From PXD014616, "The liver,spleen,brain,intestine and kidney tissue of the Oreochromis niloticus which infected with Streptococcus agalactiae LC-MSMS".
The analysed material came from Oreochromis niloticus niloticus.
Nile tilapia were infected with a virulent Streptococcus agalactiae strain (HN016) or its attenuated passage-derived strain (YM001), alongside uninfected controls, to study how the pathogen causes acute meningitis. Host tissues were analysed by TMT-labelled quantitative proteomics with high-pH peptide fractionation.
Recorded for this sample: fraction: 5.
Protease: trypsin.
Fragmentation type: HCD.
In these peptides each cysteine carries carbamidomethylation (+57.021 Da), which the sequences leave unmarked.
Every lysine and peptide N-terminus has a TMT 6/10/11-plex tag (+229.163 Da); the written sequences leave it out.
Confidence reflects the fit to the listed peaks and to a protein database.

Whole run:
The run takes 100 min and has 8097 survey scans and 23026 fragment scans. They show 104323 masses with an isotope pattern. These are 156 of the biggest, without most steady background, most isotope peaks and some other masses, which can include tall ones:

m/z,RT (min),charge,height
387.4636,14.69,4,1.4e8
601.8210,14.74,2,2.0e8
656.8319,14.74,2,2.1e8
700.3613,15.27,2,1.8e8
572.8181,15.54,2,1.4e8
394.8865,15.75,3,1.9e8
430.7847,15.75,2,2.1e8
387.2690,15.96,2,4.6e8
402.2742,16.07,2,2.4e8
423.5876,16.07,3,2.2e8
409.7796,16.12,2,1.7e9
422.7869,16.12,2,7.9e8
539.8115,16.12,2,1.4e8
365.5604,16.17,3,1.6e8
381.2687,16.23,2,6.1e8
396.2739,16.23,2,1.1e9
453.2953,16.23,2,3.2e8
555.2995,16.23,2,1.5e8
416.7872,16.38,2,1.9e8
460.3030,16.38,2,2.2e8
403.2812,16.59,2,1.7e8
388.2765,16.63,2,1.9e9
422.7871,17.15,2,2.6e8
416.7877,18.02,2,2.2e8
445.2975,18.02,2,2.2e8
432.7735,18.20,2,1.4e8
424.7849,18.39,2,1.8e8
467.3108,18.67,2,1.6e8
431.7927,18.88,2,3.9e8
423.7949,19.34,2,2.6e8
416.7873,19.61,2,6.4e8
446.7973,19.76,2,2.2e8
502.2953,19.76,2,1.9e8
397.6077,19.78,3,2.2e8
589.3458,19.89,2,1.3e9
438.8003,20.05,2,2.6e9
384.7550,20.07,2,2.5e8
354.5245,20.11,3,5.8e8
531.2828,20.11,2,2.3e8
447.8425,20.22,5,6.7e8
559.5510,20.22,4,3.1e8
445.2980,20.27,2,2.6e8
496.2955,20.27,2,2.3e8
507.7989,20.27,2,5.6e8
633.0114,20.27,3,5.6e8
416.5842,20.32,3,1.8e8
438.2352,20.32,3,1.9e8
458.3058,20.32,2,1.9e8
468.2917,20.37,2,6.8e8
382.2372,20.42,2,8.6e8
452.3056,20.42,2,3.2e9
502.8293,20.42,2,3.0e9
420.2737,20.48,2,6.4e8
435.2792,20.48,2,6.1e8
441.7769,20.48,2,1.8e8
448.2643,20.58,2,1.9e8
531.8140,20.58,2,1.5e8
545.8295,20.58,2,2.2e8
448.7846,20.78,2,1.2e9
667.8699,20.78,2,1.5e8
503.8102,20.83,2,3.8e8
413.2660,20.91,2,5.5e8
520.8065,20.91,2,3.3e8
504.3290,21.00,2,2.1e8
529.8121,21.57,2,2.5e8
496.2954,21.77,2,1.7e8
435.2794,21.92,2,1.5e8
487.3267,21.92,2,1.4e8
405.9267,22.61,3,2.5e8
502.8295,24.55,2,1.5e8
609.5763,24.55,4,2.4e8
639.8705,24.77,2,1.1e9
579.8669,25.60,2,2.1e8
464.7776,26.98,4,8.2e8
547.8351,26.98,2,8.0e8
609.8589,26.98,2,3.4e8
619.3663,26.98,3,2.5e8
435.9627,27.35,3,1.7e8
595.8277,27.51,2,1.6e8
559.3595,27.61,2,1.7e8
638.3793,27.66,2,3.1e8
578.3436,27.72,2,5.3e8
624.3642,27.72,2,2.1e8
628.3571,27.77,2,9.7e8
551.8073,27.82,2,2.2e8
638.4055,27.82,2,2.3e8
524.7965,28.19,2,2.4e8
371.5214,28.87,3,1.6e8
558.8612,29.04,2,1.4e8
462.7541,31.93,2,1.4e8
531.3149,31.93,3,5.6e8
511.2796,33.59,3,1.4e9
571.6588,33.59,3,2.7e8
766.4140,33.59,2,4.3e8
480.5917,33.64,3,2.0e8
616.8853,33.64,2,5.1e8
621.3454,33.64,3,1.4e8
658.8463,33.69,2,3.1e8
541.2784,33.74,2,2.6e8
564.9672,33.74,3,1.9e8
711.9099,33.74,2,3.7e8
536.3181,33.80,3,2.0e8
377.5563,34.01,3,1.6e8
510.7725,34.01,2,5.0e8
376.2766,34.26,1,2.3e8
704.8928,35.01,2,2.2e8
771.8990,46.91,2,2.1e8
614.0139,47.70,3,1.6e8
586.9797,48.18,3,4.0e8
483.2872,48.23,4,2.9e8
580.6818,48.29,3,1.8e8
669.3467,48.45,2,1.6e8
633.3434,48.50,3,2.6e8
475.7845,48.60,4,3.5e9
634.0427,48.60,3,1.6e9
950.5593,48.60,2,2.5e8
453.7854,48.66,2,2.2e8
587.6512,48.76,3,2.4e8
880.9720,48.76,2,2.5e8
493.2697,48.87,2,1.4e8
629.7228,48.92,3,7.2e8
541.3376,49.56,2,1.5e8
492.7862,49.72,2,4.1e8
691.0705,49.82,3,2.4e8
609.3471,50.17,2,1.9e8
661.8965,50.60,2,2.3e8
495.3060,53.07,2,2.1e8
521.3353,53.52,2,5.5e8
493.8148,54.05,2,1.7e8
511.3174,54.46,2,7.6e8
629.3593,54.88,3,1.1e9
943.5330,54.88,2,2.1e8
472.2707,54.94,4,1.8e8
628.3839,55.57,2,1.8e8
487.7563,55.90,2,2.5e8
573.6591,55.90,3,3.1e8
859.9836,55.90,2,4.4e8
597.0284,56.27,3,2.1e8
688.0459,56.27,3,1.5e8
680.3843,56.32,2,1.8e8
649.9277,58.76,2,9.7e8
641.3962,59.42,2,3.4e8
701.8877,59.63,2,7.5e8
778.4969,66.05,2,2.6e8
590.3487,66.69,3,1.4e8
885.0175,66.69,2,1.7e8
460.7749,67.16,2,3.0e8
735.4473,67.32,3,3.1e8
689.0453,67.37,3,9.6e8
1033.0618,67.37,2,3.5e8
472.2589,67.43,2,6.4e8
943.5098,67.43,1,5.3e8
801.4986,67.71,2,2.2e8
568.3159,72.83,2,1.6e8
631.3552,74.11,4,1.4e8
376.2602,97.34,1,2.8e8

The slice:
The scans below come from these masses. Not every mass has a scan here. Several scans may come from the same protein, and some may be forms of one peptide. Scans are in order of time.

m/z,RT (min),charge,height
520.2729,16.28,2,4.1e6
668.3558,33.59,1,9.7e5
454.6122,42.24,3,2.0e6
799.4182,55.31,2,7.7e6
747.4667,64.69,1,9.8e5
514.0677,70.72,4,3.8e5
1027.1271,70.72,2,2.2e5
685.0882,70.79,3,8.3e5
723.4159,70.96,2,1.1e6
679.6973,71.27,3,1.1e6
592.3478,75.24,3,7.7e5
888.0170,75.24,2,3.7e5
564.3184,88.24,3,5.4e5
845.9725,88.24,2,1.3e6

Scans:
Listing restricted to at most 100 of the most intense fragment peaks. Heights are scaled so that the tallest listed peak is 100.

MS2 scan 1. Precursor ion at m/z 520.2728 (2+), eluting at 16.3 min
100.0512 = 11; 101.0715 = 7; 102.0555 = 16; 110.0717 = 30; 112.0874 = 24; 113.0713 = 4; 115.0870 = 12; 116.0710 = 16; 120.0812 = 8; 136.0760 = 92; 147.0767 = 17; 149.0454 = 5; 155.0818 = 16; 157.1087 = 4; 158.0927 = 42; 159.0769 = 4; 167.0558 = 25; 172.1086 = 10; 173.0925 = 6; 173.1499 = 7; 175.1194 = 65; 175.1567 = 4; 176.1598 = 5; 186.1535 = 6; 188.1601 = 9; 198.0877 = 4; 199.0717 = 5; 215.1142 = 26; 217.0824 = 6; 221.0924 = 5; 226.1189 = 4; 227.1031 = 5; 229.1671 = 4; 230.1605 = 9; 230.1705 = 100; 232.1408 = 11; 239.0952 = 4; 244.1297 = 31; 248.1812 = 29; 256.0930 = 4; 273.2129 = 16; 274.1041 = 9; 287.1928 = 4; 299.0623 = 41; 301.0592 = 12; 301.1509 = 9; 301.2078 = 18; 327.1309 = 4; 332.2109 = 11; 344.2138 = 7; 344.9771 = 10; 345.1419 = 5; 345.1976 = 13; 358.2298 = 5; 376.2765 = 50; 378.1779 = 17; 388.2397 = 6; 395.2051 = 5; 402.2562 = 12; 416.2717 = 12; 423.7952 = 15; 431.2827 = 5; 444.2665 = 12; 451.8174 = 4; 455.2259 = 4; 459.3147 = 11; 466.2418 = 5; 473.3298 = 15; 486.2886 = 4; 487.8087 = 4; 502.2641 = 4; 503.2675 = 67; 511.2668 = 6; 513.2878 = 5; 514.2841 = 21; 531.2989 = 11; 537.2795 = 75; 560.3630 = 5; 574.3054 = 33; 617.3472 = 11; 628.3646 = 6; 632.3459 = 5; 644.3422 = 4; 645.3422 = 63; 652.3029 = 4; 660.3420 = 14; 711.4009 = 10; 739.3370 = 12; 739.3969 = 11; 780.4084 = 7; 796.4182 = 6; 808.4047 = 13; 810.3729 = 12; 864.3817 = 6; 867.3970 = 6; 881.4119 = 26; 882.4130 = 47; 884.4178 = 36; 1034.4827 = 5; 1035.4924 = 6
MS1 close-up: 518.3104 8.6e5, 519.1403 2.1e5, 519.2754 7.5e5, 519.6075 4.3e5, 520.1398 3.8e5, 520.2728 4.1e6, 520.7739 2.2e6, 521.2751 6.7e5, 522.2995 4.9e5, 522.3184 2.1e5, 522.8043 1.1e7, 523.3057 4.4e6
Assignments:
ion	m/z
y(1)	175.1194
y(2)	232.1408
y(3)	395.2051
y(4)	466.2418
y(5)	537.2795
y(6)	652.3029
y(7)	739.3370
b(1)	301.2078
b(2)	388.2397
b(3)	503.2675
b(4)	574.3054
b(5)	645.3422
b(6)	808.4047
y(1)-18	157.1087
y(1)-17	158.0927
y(2)-17	215.1142
y(3)-17	378.1779
a(1)	273.2129
a(5)	617.3472
a(6)	780.4084
p-18(2+)	511.2668
SDA-18 internal	256.0930
SDA internal	274.1041
SDAA internal	345.1419
imm. R-17	112.0874
imm. Y	136.0760
whole tag	230.1705
Best match: ASDAAYGR, 0.99
Protein: Acyl-CoA synthetase short-chain family member 3, mitochondrial (ACSS3, A0A669BQ36)

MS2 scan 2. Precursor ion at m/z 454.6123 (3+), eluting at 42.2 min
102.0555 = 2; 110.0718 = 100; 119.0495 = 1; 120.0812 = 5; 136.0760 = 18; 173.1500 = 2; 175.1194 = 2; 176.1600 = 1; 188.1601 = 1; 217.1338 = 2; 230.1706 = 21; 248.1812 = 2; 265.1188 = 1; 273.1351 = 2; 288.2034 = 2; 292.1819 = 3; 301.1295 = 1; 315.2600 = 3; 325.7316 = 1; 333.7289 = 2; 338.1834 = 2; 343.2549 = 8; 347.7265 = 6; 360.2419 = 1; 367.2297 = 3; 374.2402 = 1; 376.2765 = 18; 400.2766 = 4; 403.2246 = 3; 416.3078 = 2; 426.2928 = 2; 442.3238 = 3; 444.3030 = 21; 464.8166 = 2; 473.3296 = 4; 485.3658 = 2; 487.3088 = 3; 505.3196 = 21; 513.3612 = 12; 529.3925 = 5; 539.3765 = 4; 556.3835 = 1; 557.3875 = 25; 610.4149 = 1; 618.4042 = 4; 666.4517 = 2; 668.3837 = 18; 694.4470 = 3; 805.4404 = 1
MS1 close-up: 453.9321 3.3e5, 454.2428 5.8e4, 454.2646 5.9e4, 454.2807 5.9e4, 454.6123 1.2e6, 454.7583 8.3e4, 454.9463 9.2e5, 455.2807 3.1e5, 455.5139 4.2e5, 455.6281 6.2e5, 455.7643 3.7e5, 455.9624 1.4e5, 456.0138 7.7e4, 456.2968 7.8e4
Assignments:
ion	m/z
y(1)	376.2765
y(2)	505.3196
y(3)	668.3837
y(4)	805.4404
y(4)(2+)	403.2246
b(1)	343.2549
b(2)	444.3030
b(3)	557.3875
b(4)	694.4470
b(4)(2+)	347.7265
y(2)-18	487.3088
b(2)-18	426.2928
b(3)-18	539.3765
a(1)	315.2600
a(2)	416.3078
a(3)	529.3925
a(4)	666.4517
HY-28 internal	273.1351
HY internal	301.1295
imm. E	102.0555
imm. H	110.0718
imm. Y	136.0760
whole tag	230.1706
Best match: LTLHYEK, 0.99
Protein: Beta-2-syntrophin (SNTB2, A0A669CDN0)

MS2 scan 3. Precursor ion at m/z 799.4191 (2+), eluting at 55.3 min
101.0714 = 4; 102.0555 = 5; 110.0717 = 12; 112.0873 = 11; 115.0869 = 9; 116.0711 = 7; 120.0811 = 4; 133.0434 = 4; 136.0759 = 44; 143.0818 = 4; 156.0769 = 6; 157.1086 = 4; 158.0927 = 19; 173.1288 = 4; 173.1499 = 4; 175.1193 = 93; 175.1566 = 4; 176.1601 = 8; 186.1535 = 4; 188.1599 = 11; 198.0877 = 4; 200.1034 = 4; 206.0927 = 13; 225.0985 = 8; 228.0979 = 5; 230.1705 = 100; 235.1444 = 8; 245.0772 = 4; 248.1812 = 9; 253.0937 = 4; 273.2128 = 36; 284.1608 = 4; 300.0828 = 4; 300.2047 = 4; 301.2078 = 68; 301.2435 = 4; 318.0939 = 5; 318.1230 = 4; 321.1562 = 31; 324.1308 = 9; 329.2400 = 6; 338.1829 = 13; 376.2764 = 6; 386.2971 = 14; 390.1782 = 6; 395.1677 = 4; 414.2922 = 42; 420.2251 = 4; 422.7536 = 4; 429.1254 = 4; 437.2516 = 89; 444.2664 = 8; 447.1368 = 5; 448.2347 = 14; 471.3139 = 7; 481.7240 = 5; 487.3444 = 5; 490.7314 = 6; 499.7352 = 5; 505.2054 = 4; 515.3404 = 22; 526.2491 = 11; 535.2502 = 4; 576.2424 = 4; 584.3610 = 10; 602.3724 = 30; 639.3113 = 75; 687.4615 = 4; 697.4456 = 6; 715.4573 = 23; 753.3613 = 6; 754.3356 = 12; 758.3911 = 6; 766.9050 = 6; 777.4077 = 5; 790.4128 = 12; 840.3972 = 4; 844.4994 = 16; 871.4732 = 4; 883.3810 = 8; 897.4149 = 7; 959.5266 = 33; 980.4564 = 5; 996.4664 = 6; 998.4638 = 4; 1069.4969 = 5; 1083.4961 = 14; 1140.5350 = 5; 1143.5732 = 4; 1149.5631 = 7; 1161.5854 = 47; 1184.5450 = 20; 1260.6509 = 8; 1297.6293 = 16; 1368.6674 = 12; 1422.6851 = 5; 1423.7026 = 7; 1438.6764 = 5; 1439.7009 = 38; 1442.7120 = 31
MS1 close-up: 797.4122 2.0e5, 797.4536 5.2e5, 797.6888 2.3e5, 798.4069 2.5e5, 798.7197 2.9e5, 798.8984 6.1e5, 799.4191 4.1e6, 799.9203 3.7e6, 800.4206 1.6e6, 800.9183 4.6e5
Assignments:
ion	m/z
y(1)	175.1193
y(2)	338.1829
y(3)	437.2516
y(5)	639.3113
y(6)	754.3356
y(7)	883.3810
y(8)	996.4664
y(9)	1083.4961
y(10)	1184.5450
y(11)	1297.6293
b(1)	301.2078
b(2)	414.2922
b(3)	515.3404
b(4)	602.3724
b(5)	715.4573
b(6)	844.4994
b(7)	959.5266
b(9)	1161.5854
b(10)	1260.6509
y(1)-18	157.1086
y(1)-17	158.0927
y(2)-17	321.1562
y(3)-17	420.2251
y(4)-17	535.2502
b(4)-18	584.3610
b(5)-18	697.4456
b(9)-18	1143.5732
a(1)	273.2128
a(2)	386.2971
a(3)	487.3444
a(5)	687.4615
p-18(2+)	790.4128
ED internal	245.0772
DSD-18 internal	300.0828
DSD internal	318.0939
EDSD internal	447.1368
imm. E	102.0555
imm. R-17	112.0873
imm. Y	136.0759
whole tag	230.1705
Best match: ALTSIEDSDVYR, 0.99
Protein: PDZ and LIM domain protein 3 (PDLIM3, A0A669EMM3)

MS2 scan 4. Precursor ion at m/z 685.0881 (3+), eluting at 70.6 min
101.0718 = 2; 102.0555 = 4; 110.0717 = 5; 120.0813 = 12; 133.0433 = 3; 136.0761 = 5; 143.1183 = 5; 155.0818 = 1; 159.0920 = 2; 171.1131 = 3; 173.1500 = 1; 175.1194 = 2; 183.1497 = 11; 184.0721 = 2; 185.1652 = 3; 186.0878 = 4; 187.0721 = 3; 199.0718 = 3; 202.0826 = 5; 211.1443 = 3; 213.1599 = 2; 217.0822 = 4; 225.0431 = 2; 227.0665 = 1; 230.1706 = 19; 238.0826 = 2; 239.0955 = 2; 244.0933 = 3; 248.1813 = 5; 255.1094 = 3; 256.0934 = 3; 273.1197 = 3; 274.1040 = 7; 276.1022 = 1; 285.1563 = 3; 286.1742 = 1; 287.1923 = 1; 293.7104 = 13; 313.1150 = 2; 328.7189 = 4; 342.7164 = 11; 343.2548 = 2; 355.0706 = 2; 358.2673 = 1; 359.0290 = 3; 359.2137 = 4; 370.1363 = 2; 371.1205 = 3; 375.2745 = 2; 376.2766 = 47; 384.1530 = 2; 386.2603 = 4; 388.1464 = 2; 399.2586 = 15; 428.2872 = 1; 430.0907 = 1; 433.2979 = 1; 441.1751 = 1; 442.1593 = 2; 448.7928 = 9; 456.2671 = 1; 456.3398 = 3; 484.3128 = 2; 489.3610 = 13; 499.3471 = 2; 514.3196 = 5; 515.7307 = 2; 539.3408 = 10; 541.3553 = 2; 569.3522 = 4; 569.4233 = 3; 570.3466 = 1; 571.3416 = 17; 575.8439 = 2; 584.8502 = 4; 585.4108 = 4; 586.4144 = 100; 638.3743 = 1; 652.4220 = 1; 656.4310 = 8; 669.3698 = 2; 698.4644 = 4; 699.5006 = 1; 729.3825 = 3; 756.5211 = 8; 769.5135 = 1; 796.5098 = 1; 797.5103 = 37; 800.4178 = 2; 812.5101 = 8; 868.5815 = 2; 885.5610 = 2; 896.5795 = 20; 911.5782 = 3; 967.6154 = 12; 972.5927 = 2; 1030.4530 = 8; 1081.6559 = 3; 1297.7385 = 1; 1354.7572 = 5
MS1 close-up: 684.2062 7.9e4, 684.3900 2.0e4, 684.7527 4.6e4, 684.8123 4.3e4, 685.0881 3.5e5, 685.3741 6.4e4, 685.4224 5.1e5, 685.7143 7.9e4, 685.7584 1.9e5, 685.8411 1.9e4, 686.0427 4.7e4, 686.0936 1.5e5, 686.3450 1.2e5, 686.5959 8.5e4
Assignments:
ion	m/z
y(1)	376.2766
y(2)	489.3610
y(3)	586.4144
y(3)(2+)	293.7104
y(4)	699.5006
y(5)	756.5211
y(6)	885.5610
y(7)	972.5927
b(1)	287.1923
b(2)	386.2603
b(3)	514.3196
b(4)	571.3416
b(6)	797.5103
b(7)	896.5795
b(8)	967.6154
b(9)	1081.6559
b(11)	1297.7385
b(12)	1354.7572
a(2)	358.2673
a(6)	769.5135
a(7)	868.5815
GI-28 internal	143.1183
GI internal	171.1131
IP-28 internal	183.1497
NS-18 internal	184.0721
IV-28 internal	185.1652
QG internal	186.0878
EG internal	187.0721
SE-18 internal	199.0718
NS internal	202.0826
IP internal	211.1443
IV internal	213.1599
SE internal	217.0822
ANS-18 internal	255.1094
SEG-18 internal	256.0934
ANS internal	273.1197
SEG internal	274.1040
VQG internal	285.1563
NSEG internal	388.1464
imm. Q	101.0718
imm. E	102.0555
whole tag	230.1706
Best match: GVQGIIVANSEGIPIK, 0.99
Protein: Dynein light chain roadblock (DYNLRB1, A0A669DWM8)

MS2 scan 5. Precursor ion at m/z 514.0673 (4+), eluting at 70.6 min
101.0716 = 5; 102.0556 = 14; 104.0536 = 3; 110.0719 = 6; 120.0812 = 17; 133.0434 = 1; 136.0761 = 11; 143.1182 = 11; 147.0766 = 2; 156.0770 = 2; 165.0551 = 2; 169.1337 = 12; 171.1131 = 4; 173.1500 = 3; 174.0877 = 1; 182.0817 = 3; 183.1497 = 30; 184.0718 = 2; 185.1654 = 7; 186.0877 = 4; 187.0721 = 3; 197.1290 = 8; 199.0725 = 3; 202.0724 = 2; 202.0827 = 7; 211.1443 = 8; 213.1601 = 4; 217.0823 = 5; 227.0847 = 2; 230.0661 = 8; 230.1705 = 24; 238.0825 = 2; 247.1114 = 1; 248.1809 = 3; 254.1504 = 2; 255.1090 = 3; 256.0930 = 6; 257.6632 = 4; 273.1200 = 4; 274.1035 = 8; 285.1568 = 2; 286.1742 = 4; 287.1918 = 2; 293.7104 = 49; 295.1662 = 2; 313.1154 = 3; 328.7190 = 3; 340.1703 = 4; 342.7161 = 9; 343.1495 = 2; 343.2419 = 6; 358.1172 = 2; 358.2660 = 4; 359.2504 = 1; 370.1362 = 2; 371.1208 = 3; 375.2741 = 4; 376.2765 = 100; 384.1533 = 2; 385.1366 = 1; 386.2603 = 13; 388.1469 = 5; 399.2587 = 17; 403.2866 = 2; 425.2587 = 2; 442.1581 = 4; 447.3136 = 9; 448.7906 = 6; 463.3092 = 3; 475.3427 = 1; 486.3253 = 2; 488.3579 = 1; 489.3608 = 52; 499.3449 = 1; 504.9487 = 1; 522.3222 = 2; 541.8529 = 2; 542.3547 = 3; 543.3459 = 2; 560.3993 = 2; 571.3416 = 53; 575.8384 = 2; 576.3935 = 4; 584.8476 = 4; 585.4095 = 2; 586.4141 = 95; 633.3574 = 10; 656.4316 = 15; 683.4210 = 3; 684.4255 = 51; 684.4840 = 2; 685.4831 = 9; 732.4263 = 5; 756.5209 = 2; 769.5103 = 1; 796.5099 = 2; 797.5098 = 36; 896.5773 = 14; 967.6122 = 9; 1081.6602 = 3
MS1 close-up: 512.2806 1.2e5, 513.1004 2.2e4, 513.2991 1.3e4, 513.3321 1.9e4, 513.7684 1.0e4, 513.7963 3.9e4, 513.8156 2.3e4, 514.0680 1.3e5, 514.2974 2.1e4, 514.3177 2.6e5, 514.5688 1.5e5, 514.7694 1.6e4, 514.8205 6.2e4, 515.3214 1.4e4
Same neutral mass as scan 4, at another charge and at about the same time. Recurring here: that scan's b(7), b(8), b(9), y(1), y(2), y(3), y(3)(2+) and y(5).
Assignments:
ion	m/z
y(1)	376.2765
y(2)	489.3608
y(3)	586.4141
y(3)(2+)	293.7104
y(5)	756.5209
b(1)	287.1918
b(2)	386.2603
b(4)	571.3416
b(5)	684.4255
b(6)	797.5098
b(7)	896.5773
b(8)	967.6122
b(9)	1081.6602
y(1)-17	359.2504
a(2)	358.2660
a(3)	486.3253
a(4)	543.3459
a(5)	656.4316
a(6)	769.5103
GI-28 internal	143.1182
GI internal	171.1131
NS-28 internal	174.0877
IP-28 internal	183.1497
NS-18 internal	184.0718
IV-28 internal	185.1654
QG internal	186.0877
EG internal	187.0721
SE-18 internal	199.0725
NS internal	202.0827
IP internal	211.1443
IV internal	213.1601
SE internal	217.0823
ANS-18 internal	255.1090
SEG-18 internal	256.0930
ANS internal	273.1200
SEG internal	274.1035
VQG internal	285.1568
NSEG internal	388.1469
imm. Q	101.0716
imm. E	102.0556
whole tag	230.1705
Best match: GVQGIIVANSEGIPIK, 0.99
Protein: Dynein light chain roadblock (DYNLRB1, A0A669DWM8)

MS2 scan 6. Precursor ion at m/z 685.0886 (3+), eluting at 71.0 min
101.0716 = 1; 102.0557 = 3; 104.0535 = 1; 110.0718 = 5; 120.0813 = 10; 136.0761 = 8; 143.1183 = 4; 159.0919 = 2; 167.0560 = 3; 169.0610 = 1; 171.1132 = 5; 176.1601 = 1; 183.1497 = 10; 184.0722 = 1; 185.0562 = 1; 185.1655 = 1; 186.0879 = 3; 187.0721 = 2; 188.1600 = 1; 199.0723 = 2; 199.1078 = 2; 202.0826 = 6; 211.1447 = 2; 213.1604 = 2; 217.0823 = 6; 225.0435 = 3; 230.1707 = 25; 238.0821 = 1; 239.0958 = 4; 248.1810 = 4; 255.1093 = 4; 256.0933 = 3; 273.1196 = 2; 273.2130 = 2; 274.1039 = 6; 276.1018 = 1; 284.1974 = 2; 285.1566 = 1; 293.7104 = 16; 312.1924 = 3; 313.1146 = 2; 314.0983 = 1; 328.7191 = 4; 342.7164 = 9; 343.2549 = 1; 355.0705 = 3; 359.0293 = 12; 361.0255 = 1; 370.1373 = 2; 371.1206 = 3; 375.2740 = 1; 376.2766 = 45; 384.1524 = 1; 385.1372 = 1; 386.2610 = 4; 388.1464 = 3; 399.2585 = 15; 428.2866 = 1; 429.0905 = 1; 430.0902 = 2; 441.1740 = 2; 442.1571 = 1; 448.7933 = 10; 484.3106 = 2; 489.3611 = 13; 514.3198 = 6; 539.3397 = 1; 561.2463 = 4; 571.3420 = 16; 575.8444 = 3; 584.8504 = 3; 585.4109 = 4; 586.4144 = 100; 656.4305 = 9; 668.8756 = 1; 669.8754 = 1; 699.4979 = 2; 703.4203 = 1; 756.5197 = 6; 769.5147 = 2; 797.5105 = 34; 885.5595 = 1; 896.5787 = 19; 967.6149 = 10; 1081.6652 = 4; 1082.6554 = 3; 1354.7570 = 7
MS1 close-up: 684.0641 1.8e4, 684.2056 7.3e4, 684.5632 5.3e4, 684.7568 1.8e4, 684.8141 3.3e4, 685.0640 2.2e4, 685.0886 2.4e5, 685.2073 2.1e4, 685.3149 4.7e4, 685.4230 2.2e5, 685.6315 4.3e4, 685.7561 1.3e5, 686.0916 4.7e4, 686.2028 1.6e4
Same precursor as scan 4 and at about the same time. Shared peaks include scan 4's b(12), y(1), y(2), y(3), y(3)(2+), y(4), y(5) and y(6).
Assignments:
ion	m/z
y(1)	376.2766
y(2)	489.3611
y(3)	586.4144
y(3)(2+)	293.7104
y(4)	699.4979
y(5)	756.5197
y(6)	885.5595
b(2)	386.2610
b(3)	514.3198
b(4)	571.3420
b(6)	797.5105
b(7)	896.5787
b(8)	967.6149
b(9)	1081.6652
b(12)	1354.7570
a(6)	769.5147
GI-28 internal	143.1183
EG-18 internal	169.0610
GI internal	171.1132
IP-28 internal	183.1497
NS-18 internal	184.0722
IV-28 internal	185.1655
QG internal	186.0879
EG internal	187.0721
SE-18 internal	199.0723
NS internal	202.0826
IP internal	211.1447
IV internal	213.1604
SE internal	217.0823
ANS-18 internal	255.1093
SEG-18 internal	256.0933
ANS internal	273.1196
SEG internal	274.1039
GII internal	284.1974
VQG internal	285.1566
NSEG internal	388.1464
imm. Q	101.0716
imm. E	102.0557
whole tag	230.1707
Best match: GVQGIIVANSEGIPIK, 0.99
Protein: Dynein light chain roadblock (DYNLRB1, A0A669DWM8)

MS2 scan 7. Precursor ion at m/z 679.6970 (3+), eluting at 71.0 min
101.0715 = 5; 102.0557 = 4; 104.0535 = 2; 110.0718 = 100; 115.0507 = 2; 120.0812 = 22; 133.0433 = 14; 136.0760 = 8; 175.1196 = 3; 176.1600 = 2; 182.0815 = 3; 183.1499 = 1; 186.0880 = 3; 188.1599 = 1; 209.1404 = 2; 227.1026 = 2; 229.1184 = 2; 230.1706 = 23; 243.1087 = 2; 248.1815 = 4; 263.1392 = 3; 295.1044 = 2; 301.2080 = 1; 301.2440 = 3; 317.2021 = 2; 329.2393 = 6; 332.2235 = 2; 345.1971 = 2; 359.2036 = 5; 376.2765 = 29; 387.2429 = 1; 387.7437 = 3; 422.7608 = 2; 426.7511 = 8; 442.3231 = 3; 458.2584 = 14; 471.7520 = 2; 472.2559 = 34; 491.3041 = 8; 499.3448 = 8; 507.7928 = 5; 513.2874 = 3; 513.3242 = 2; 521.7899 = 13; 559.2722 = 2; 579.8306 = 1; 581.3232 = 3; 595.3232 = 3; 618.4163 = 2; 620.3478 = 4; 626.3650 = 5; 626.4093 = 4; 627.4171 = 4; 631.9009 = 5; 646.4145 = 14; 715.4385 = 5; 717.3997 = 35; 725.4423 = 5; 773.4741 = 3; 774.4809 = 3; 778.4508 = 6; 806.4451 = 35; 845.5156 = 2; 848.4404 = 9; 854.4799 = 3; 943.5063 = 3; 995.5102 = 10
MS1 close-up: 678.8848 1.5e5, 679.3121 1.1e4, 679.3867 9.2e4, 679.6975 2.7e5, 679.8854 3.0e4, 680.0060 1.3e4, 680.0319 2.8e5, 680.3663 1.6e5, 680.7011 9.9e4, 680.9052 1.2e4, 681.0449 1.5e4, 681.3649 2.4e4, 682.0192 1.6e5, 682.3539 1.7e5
Assignments:
ion	m/z
y(1)	376.2765
y(2)	491.3041
y(3)	620.3478
y(4)	717.3997
y(4)(2+)	359.2036
y(5)	848.4404
y(6)	995.5102
b(1)	329.2393
b(2)	442.3231
b(3)	499.3448
b(4)	646.4145
b(5)	806.4451
b(6)	943.5063
b(6)(2+)	472.2559
b(7)(2+)	521.7899
b(8)(2+)	595.3232
a(1)	301.2440
a(4)	618.4163
a(5)	778.4508
PE internal	227.1026
imm. E	102.0557
imm. M	104.0535
imm. H	110.0718
imm. F	120.0812
imm. C(cam)	133.0433
whole tag	230.1706
Best match: VLGFCHVFMPEDK, 0.99
Protein: Sodium/potassium-transporting ATPase subunit alpha (atp1a3a, I3JBJ7)

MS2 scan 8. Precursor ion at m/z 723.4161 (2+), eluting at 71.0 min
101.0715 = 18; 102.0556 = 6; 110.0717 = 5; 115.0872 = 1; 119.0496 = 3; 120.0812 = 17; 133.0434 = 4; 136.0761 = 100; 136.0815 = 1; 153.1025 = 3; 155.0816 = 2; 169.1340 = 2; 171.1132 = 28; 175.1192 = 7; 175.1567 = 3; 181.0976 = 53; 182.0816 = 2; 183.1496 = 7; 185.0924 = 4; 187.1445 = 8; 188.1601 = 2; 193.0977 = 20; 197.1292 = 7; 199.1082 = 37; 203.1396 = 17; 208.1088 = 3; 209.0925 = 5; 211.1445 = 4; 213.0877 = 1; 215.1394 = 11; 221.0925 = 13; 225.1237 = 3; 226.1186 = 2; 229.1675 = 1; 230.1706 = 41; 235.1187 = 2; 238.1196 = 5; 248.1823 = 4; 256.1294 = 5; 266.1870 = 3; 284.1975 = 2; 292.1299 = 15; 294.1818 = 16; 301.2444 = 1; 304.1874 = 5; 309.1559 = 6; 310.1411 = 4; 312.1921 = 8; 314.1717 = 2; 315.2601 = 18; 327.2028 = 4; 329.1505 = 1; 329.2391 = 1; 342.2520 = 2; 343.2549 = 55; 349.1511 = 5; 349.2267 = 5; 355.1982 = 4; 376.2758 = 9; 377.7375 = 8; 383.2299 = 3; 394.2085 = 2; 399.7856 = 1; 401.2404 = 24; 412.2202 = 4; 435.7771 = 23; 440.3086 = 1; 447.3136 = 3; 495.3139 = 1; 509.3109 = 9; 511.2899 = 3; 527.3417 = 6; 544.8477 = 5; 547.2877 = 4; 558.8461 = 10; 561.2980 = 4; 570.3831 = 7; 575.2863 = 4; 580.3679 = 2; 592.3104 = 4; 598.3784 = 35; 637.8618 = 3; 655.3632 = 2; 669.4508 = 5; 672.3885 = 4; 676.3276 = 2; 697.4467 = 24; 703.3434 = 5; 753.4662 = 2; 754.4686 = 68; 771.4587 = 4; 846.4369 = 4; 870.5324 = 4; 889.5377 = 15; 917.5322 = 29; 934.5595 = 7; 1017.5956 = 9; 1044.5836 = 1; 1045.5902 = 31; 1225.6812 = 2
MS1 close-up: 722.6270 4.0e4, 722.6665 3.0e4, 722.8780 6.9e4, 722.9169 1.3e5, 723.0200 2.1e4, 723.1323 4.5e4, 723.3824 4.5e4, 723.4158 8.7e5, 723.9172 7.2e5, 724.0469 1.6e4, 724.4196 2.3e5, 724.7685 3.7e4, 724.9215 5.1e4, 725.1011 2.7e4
Assignments: no ion series assigned
Best match: unassigned

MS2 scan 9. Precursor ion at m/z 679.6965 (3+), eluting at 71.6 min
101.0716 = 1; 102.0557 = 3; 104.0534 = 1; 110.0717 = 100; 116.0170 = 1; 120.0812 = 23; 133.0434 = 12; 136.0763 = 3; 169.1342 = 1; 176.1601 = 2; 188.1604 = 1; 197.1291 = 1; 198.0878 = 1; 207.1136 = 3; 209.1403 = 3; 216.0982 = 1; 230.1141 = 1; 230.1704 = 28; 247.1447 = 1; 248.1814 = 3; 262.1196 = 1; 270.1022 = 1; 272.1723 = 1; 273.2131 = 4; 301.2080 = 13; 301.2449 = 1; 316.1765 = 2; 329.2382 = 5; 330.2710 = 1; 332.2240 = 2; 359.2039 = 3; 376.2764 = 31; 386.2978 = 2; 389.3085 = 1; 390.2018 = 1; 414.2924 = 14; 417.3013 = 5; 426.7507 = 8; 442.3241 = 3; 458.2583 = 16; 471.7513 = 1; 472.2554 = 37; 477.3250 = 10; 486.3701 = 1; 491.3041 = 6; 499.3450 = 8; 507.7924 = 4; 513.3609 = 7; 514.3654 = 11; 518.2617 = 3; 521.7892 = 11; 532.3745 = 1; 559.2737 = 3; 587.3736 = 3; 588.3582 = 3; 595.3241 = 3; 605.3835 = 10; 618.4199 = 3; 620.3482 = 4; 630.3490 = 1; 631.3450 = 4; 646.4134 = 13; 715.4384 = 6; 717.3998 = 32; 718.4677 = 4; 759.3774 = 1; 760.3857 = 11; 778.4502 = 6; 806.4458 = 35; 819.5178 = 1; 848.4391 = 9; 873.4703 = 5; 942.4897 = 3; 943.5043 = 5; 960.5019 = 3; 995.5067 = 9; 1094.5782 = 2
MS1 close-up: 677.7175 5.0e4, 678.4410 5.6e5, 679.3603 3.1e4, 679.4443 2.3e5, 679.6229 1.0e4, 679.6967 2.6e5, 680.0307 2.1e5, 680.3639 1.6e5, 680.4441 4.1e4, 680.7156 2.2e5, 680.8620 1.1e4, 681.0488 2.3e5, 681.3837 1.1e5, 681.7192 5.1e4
The same precursor as scan 7. The peaks in common include that scan's b(8)(2+), y(1), y(2), y(3), y(4), y(4)(2+), y(5) and y(6).
Assignments:
ion	m/z
y(1)	376.2764
y(2)	491.3041
y(3)	620.3482
y(4)	717.3998
y(4)(2+)	359.2039
y(5)	848.4391
y(6)	995.5067
y(7)	1094.5782
b(1)	329.2382
b(2)	442.3241
b(3)	499.3450
b(4)	646.4134
b(5)	806.4458
b(6)	943.5043
b(6)(2+)	472.2554
b(7)(2+)	521.7892
b(8)(2+)	595.3241
a(1)	301.2449
a(4)	618.4199
a(5)	778.4502
VF internal	247.1447
imm. E	102.0557
imm. M	104.0534
imm. H	110.0717
imm. F	120.0812
imm. C(cam)	133.0434
whole tag	230.1704
Best match: VLGFCHVFMPEDK, 0.99
Protein: Sodium/potassium-transporting ATPase subunit alpha (atp1a3a, I3JBJ7)

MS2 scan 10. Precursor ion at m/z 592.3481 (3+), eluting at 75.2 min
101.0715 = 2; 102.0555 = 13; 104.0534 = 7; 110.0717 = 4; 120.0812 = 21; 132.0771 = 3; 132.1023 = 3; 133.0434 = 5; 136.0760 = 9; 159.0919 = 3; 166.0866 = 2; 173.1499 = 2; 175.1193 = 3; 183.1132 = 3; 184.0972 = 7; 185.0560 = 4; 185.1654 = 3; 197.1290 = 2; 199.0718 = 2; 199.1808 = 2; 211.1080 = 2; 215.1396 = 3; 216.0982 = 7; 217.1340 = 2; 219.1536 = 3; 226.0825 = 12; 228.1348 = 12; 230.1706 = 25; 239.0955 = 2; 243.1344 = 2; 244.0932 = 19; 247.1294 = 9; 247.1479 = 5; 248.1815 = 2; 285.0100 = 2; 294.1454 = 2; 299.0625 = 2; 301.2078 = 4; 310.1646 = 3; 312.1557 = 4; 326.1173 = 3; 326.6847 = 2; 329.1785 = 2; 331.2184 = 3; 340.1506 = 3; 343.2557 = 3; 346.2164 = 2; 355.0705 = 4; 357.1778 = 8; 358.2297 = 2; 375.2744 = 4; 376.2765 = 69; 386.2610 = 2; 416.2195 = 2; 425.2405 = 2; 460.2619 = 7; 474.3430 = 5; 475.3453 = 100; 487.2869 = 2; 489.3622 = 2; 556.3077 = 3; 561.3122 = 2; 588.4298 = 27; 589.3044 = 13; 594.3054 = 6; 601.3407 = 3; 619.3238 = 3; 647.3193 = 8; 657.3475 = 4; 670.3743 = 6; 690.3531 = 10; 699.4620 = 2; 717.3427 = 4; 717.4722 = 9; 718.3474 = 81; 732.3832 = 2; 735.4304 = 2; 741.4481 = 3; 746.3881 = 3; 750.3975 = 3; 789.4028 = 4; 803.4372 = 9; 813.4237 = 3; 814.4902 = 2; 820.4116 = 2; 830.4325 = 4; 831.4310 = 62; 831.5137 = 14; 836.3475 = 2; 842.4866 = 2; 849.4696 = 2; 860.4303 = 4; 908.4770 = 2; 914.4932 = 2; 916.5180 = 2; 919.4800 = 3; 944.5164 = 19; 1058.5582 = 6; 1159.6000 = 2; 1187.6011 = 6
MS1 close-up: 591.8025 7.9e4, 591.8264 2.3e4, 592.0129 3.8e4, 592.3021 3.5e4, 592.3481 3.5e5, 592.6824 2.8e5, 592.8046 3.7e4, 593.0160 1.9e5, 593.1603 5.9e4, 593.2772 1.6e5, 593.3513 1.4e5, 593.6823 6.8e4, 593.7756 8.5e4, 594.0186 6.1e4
Assignments:
ion	m/z
y(1)	376.2765
y(2)	475.3453
y(3)	588.4298
y(4)	717.4722
y(5)	831.5137
b(1)	331.2184
b(2)	460.2619
b(3)	589.3044
b(4)	718.3474
b(5)	831.4310
b(6)	944.5164
b(7)	1058.5582
b(8)	1187.6011
y(4)-18	699.4620
y(5)-17	814.4902
b(5)-18	813.4237
a(3)	561.3122
a(4)	690.3531
a(5)	803.4372
a(6)	916.5180
a(8)	1159.6000
EI-28 internal	215.1396
NE-28 internal	216.0982
NE-18 internal	226.0825
IN internal	228.1348
EI internal	243.1344
NE internal	244.0932
INE internal	357.1778
imm. E	102.0555
whole tag	230.1706
Best match: TEEEIINEIVK, 0.99
Protein: Acyl-CoA synthetase short-chain family member 3, mitochondrial (ACSS3, A0A669BQ36)

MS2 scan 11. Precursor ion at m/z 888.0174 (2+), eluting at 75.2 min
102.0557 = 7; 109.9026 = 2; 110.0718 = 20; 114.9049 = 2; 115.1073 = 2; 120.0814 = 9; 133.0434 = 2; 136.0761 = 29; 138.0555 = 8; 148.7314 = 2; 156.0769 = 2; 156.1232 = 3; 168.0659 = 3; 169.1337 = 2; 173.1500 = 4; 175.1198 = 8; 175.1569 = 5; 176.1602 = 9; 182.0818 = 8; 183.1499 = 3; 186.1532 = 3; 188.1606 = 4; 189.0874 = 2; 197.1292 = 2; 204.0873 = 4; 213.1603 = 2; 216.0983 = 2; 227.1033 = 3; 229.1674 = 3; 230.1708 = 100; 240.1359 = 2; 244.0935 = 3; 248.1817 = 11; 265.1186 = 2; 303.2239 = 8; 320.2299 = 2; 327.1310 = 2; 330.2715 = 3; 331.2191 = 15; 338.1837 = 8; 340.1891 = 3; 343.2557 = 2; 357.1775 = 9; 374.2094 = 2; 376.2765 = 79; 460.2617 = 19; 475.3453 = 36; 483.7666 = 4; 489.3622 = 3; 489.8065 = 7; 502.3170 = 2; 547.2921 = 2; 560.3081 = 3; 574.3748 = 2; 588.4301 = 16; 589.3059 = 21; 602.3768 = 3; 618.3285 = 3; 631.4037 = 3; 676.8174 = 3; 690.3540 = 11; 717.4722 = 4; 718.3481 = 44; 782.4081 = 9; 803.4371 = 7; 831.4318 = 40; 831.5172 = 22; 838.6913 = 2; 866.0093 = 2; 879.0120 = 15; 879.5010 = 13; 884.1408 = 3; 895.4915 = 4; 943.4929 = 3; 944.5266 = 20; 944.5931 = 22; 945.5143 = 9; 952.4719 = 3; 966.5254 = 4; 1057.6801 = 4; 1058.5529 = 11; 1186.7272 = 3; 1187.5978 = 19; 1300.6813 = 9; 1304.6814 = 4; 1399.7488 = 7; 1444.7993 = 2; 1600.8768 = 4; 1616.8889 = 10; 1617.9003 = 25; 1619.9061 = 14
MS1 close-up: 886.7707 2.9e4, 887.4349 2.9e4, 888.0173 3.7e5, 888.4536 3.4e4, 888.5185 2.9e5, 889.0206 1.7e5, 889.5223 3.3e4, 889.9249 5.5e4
Same neutral mass as scan 10, in a different charge state and at about the same time. Shared peaks include that scan's b(6), b(7), b(8), y(1), y(2), y(3), y(4) and y(5).
Assignments:
ion	m/z
y(1)	376.2765
y(2)	475.3453
y(3)	588.4301
y(4)	717.4722
y(5)	831.5172
y(6)	944.5931
y(7)	1057.6801
y(8)	1186.7272
y(10)	1444.7993
b(1)	331.2191
b(2)	460.2617
b(3)	589.3059
b(4)	718.3481
b(5)	831.4318
b(6)	944.5266
b(7)	1058.5529
b(8)	1187.5978
b(9)	1300.6813
b(10)	1399.7488
a(1)	303.2239
a(4)	690.3540
a(5)	803.4371
p-18(2+)	879.0120
p-17(2+)	879.5010
IV internal	213.1603
NE-28 internal	216.0983
NE internal	244.0935
INE internal	357.1775
imm. E	102.0557
whole tag	230.1708
Best match: TEEEIINEIVK, 0.99
Protein: Acyl-CoA synthetase short-chain family member 3, mitochondrial (ACSS3, A0A669BQ36)

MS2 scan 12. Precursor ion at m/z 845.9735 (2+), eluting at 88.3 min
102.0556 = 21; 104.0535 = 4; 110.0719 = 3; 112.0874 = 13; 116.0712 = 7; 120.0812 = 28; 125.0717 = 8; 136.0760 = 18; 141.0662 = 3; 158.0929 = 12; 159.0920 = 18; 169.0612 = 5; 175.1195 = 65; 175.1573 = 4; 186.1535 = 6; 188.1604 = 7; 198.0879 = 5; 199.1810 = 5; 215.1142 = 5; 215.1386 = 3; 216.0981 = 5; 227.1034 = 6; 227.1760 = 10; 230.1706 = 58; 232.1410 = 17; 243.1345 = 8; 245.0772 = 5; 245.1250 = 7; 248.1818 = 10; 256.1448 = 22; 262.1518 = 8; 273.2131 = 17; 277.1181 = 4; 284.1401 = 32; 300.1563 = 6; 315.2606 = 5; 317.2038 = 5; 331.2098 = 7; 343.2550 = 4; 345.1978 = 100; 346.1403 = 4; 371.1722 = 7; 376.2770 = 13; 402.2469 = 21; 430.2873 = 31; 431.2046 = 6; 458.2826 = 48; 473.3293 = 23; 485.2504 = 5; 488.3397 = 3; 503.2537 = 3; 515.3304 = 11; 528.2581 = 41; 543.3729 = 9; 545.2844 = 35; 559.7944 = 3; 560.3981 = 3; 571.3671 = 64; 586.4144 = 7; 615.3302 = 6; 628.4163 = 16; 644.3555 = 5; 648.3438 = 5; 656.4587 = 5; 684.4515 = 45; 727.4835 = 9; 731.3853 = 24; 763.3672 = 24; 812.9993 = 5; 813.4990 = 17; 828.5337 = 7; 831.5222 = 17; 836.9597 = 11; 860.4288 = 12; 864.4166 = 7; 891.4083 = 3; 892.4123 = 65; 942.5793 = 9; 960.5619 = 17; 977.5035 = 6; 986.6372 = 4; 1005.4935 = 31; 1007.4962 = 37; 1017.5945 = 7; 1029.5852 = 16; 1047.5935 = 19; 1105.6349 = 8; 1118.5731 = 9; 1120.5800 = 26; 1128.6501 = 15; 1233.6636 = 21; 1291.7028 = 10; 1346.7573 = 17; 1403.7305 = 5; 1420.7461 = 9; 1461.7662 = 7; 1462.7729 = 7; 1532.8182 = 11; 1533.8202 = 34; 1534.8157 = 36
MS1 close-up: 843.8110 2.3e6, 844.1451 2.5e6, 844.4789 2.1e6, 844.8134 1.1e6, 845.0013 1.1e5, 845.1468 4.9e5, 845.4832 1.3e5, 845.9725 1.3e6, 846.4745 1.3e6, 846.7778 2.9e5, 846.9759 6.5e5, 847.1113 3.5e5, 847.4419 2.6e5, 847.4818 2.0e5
Assignments:
ion	m/z
y(1)	175.1195
y(2)	262.1518
y(4)	545.2844
y(5)	644.3555
y(6)	731.3853
y(7)	860.4288
y(8)	1007.4962
y(9)	1120.5800
y(10)	1233.6636
y(11)	1346.7573
b(1)	345.1978
b(2)	458.2826
b(3)	571.3671
b(4)	684.4515
b(5)	831.5222
b(6)	960.5619
b(7)	1047.5935
y(1)-17	158.0929
y(2)-17	245.1250
y(3)-17	431.2046
y(4)-17	528.2581
b(7)-18	1029.5852
b(8)-18	1128.6501
a(1)	317.2038
a(2)	430.2873
a(3)	543.3729
a(4)	656.4587
IL-28 internal	199.1810
IL internal	227.1760
PW-28 internal	256.1448
FE internal	277.1181
PW internal	284.1401
PWS internal	371.1722
imm. E	102.0556
imm. R-17	112.0874
imm. F	120.0812
imm. W	159.0920
whole tag	230.1706
Best match: DILLFESVPWSR, 0.99
Protein: Beta-2-syntrophin (SNTB2, A0A669CDN0)

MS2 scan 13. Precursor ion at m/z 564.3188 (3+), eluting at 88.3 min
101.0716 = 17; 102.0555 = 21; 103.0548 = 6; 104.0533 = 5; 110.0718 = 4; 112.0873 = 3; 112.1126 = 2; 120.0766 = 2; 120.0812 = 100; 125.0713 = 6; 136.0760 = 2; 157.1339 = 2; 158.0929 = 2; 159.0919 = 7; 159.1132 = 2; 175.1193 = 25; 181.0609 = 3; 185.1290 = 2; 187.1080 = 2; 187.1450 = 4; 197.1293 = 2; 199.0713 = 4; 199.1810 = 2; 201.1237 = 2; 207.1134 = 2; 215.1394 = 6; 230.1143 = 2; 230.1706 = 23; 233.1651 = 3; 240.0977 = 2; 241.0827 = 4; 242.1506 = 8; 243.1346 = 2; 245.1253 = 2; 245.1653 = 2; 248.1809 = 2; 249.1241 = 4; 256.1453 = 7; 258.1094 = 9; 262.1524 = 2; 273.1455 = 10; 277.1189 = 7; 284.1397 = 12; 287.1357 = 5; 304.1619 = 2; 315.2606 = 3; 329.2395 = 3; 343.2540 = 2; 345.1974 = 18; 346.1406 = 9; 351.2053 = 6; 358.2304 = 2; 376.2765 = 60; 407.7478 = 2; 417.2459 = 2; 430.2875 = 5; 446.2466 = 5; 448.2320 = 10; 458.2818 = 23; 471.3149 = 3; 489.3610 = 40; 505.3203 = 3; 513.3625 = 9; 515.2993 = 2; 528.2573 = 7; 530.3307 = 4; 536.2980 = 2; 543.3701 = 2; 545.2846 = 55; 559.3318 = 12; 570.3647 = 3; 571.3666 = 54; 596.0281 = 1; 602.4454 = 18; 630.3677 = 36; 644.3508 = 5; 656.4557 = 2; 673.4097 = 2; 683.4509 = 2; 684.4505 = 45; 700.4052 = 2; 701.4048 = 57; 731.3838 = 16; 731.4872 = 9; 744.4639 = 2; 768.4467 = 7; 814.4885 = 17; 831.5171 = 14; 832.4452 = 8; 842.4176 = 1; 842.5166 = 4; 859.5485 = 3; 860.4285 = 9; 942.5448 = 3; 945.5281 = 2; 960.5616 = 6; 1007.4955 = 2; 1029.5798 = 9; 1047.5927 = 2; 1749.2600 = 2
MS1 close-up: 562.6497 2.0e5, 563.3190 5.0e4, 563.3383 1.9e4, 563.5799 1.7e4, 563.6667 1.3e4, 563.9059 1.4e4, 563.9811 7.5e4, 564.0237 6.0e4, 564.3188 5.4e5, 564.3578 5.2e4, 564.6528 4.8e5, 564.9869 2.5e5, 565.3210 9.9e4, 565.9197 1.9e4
The same neutral mass as scan 12, in a different charge state and at about the same time. The peaks in common include that scan's b(7), y(1), y(2), y(4), y(5), y(6), y(7) and y(8).
Assignments:
ion	m/z
y(1)	175.1193
y(2)	262.1524
y(3)	448.2320
y(4)	545.2846
y(4)(2+)	273.1455
y(5)	644.3508
y(6)	731.3838
y(7)	860.4285
y(8)	1007.4955
b(1)	345.1974
b(2)	458.2818
b(3)	571.3666
b(4)	684.4505
b(5)	831.5171
b(6)	960.5616
b(7)	1047.5927
y(1)-17	158.0929
y(2)-17	245.1253
y(4)-17	528.2573
y(7)-18	842.4176
b(6)-18	942.5448
b(7)-18	1029.5798
a(2)	430.2875
a(3)	543.3701
a(4)	656.4557
SV-28 internal	159.1132
SV internal	187.1080
VP internal	197.1293
FE-28 internal	249.1241
PW-28 internal	256.1453
FE internal	277.1189
PW internal	284.1397
imm. E	102.0555
imm. R-17	112.0873
imm. F	120.0812
imm. W	159.0919
whole tag	230.1706
Best match: DILLFESVPWSR, 0.99
Protein: Beta-2-syntrophin (SNTB2, A0A669CDN0)

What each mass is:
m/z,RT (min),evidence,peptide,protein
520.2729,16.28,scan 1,ASDAAYGR,ACSS3
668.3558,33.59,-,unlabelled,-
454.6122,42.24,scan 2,LTLHYEK,SNTB2
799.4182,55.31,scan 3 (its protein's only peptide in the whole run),ALTSIEDSDVYR,PDLIM3 (rests on one peptide)
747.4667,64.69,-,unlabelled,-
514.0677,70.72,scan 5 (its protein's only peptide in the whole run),GVQGIIVANSEGIPIK,DYNLRB1 (rests on one peptide)
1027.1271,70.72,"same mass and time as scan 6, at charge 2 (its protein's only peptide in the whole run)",GVQGIIVANSEGIPIK,DYNLRB1 (rests on one peptide)
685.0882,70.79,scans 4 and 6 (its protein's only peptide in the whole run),GVQGIIVANSEGIPIK,DYNLRB1 (rests on one peptide)
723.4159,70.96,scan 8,unlabelled,-
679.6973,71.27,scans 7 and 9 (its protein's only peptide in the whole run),VLGFCHVFMPEDK,atp1a3a (rests on one peptide)
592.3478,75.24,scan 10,TEEEIINEIVK,ACSS3
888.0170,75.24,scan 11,TEEEIINEIVK,ACSS3
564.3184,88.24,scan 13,DILLFESVPWSR,SNTB2
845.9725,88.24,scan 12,DILLFESVPWSR,SNTB2

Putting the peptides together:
- Scans 1, 10 and 11: 2 peptides of Acyl-CoA synthetase short-chain family member 3, mitochondrial (ACSS3, A0A669BQ36). These scans cover residues 59-66 and 613-623 of its 713 residues.
- Scans 2, 12 and 13: 2 peptides of Beta-2-syntrophin (SNTB2, A0A669CDN0). These scans cover residues 337-348 and 436-442 of its 519 residues.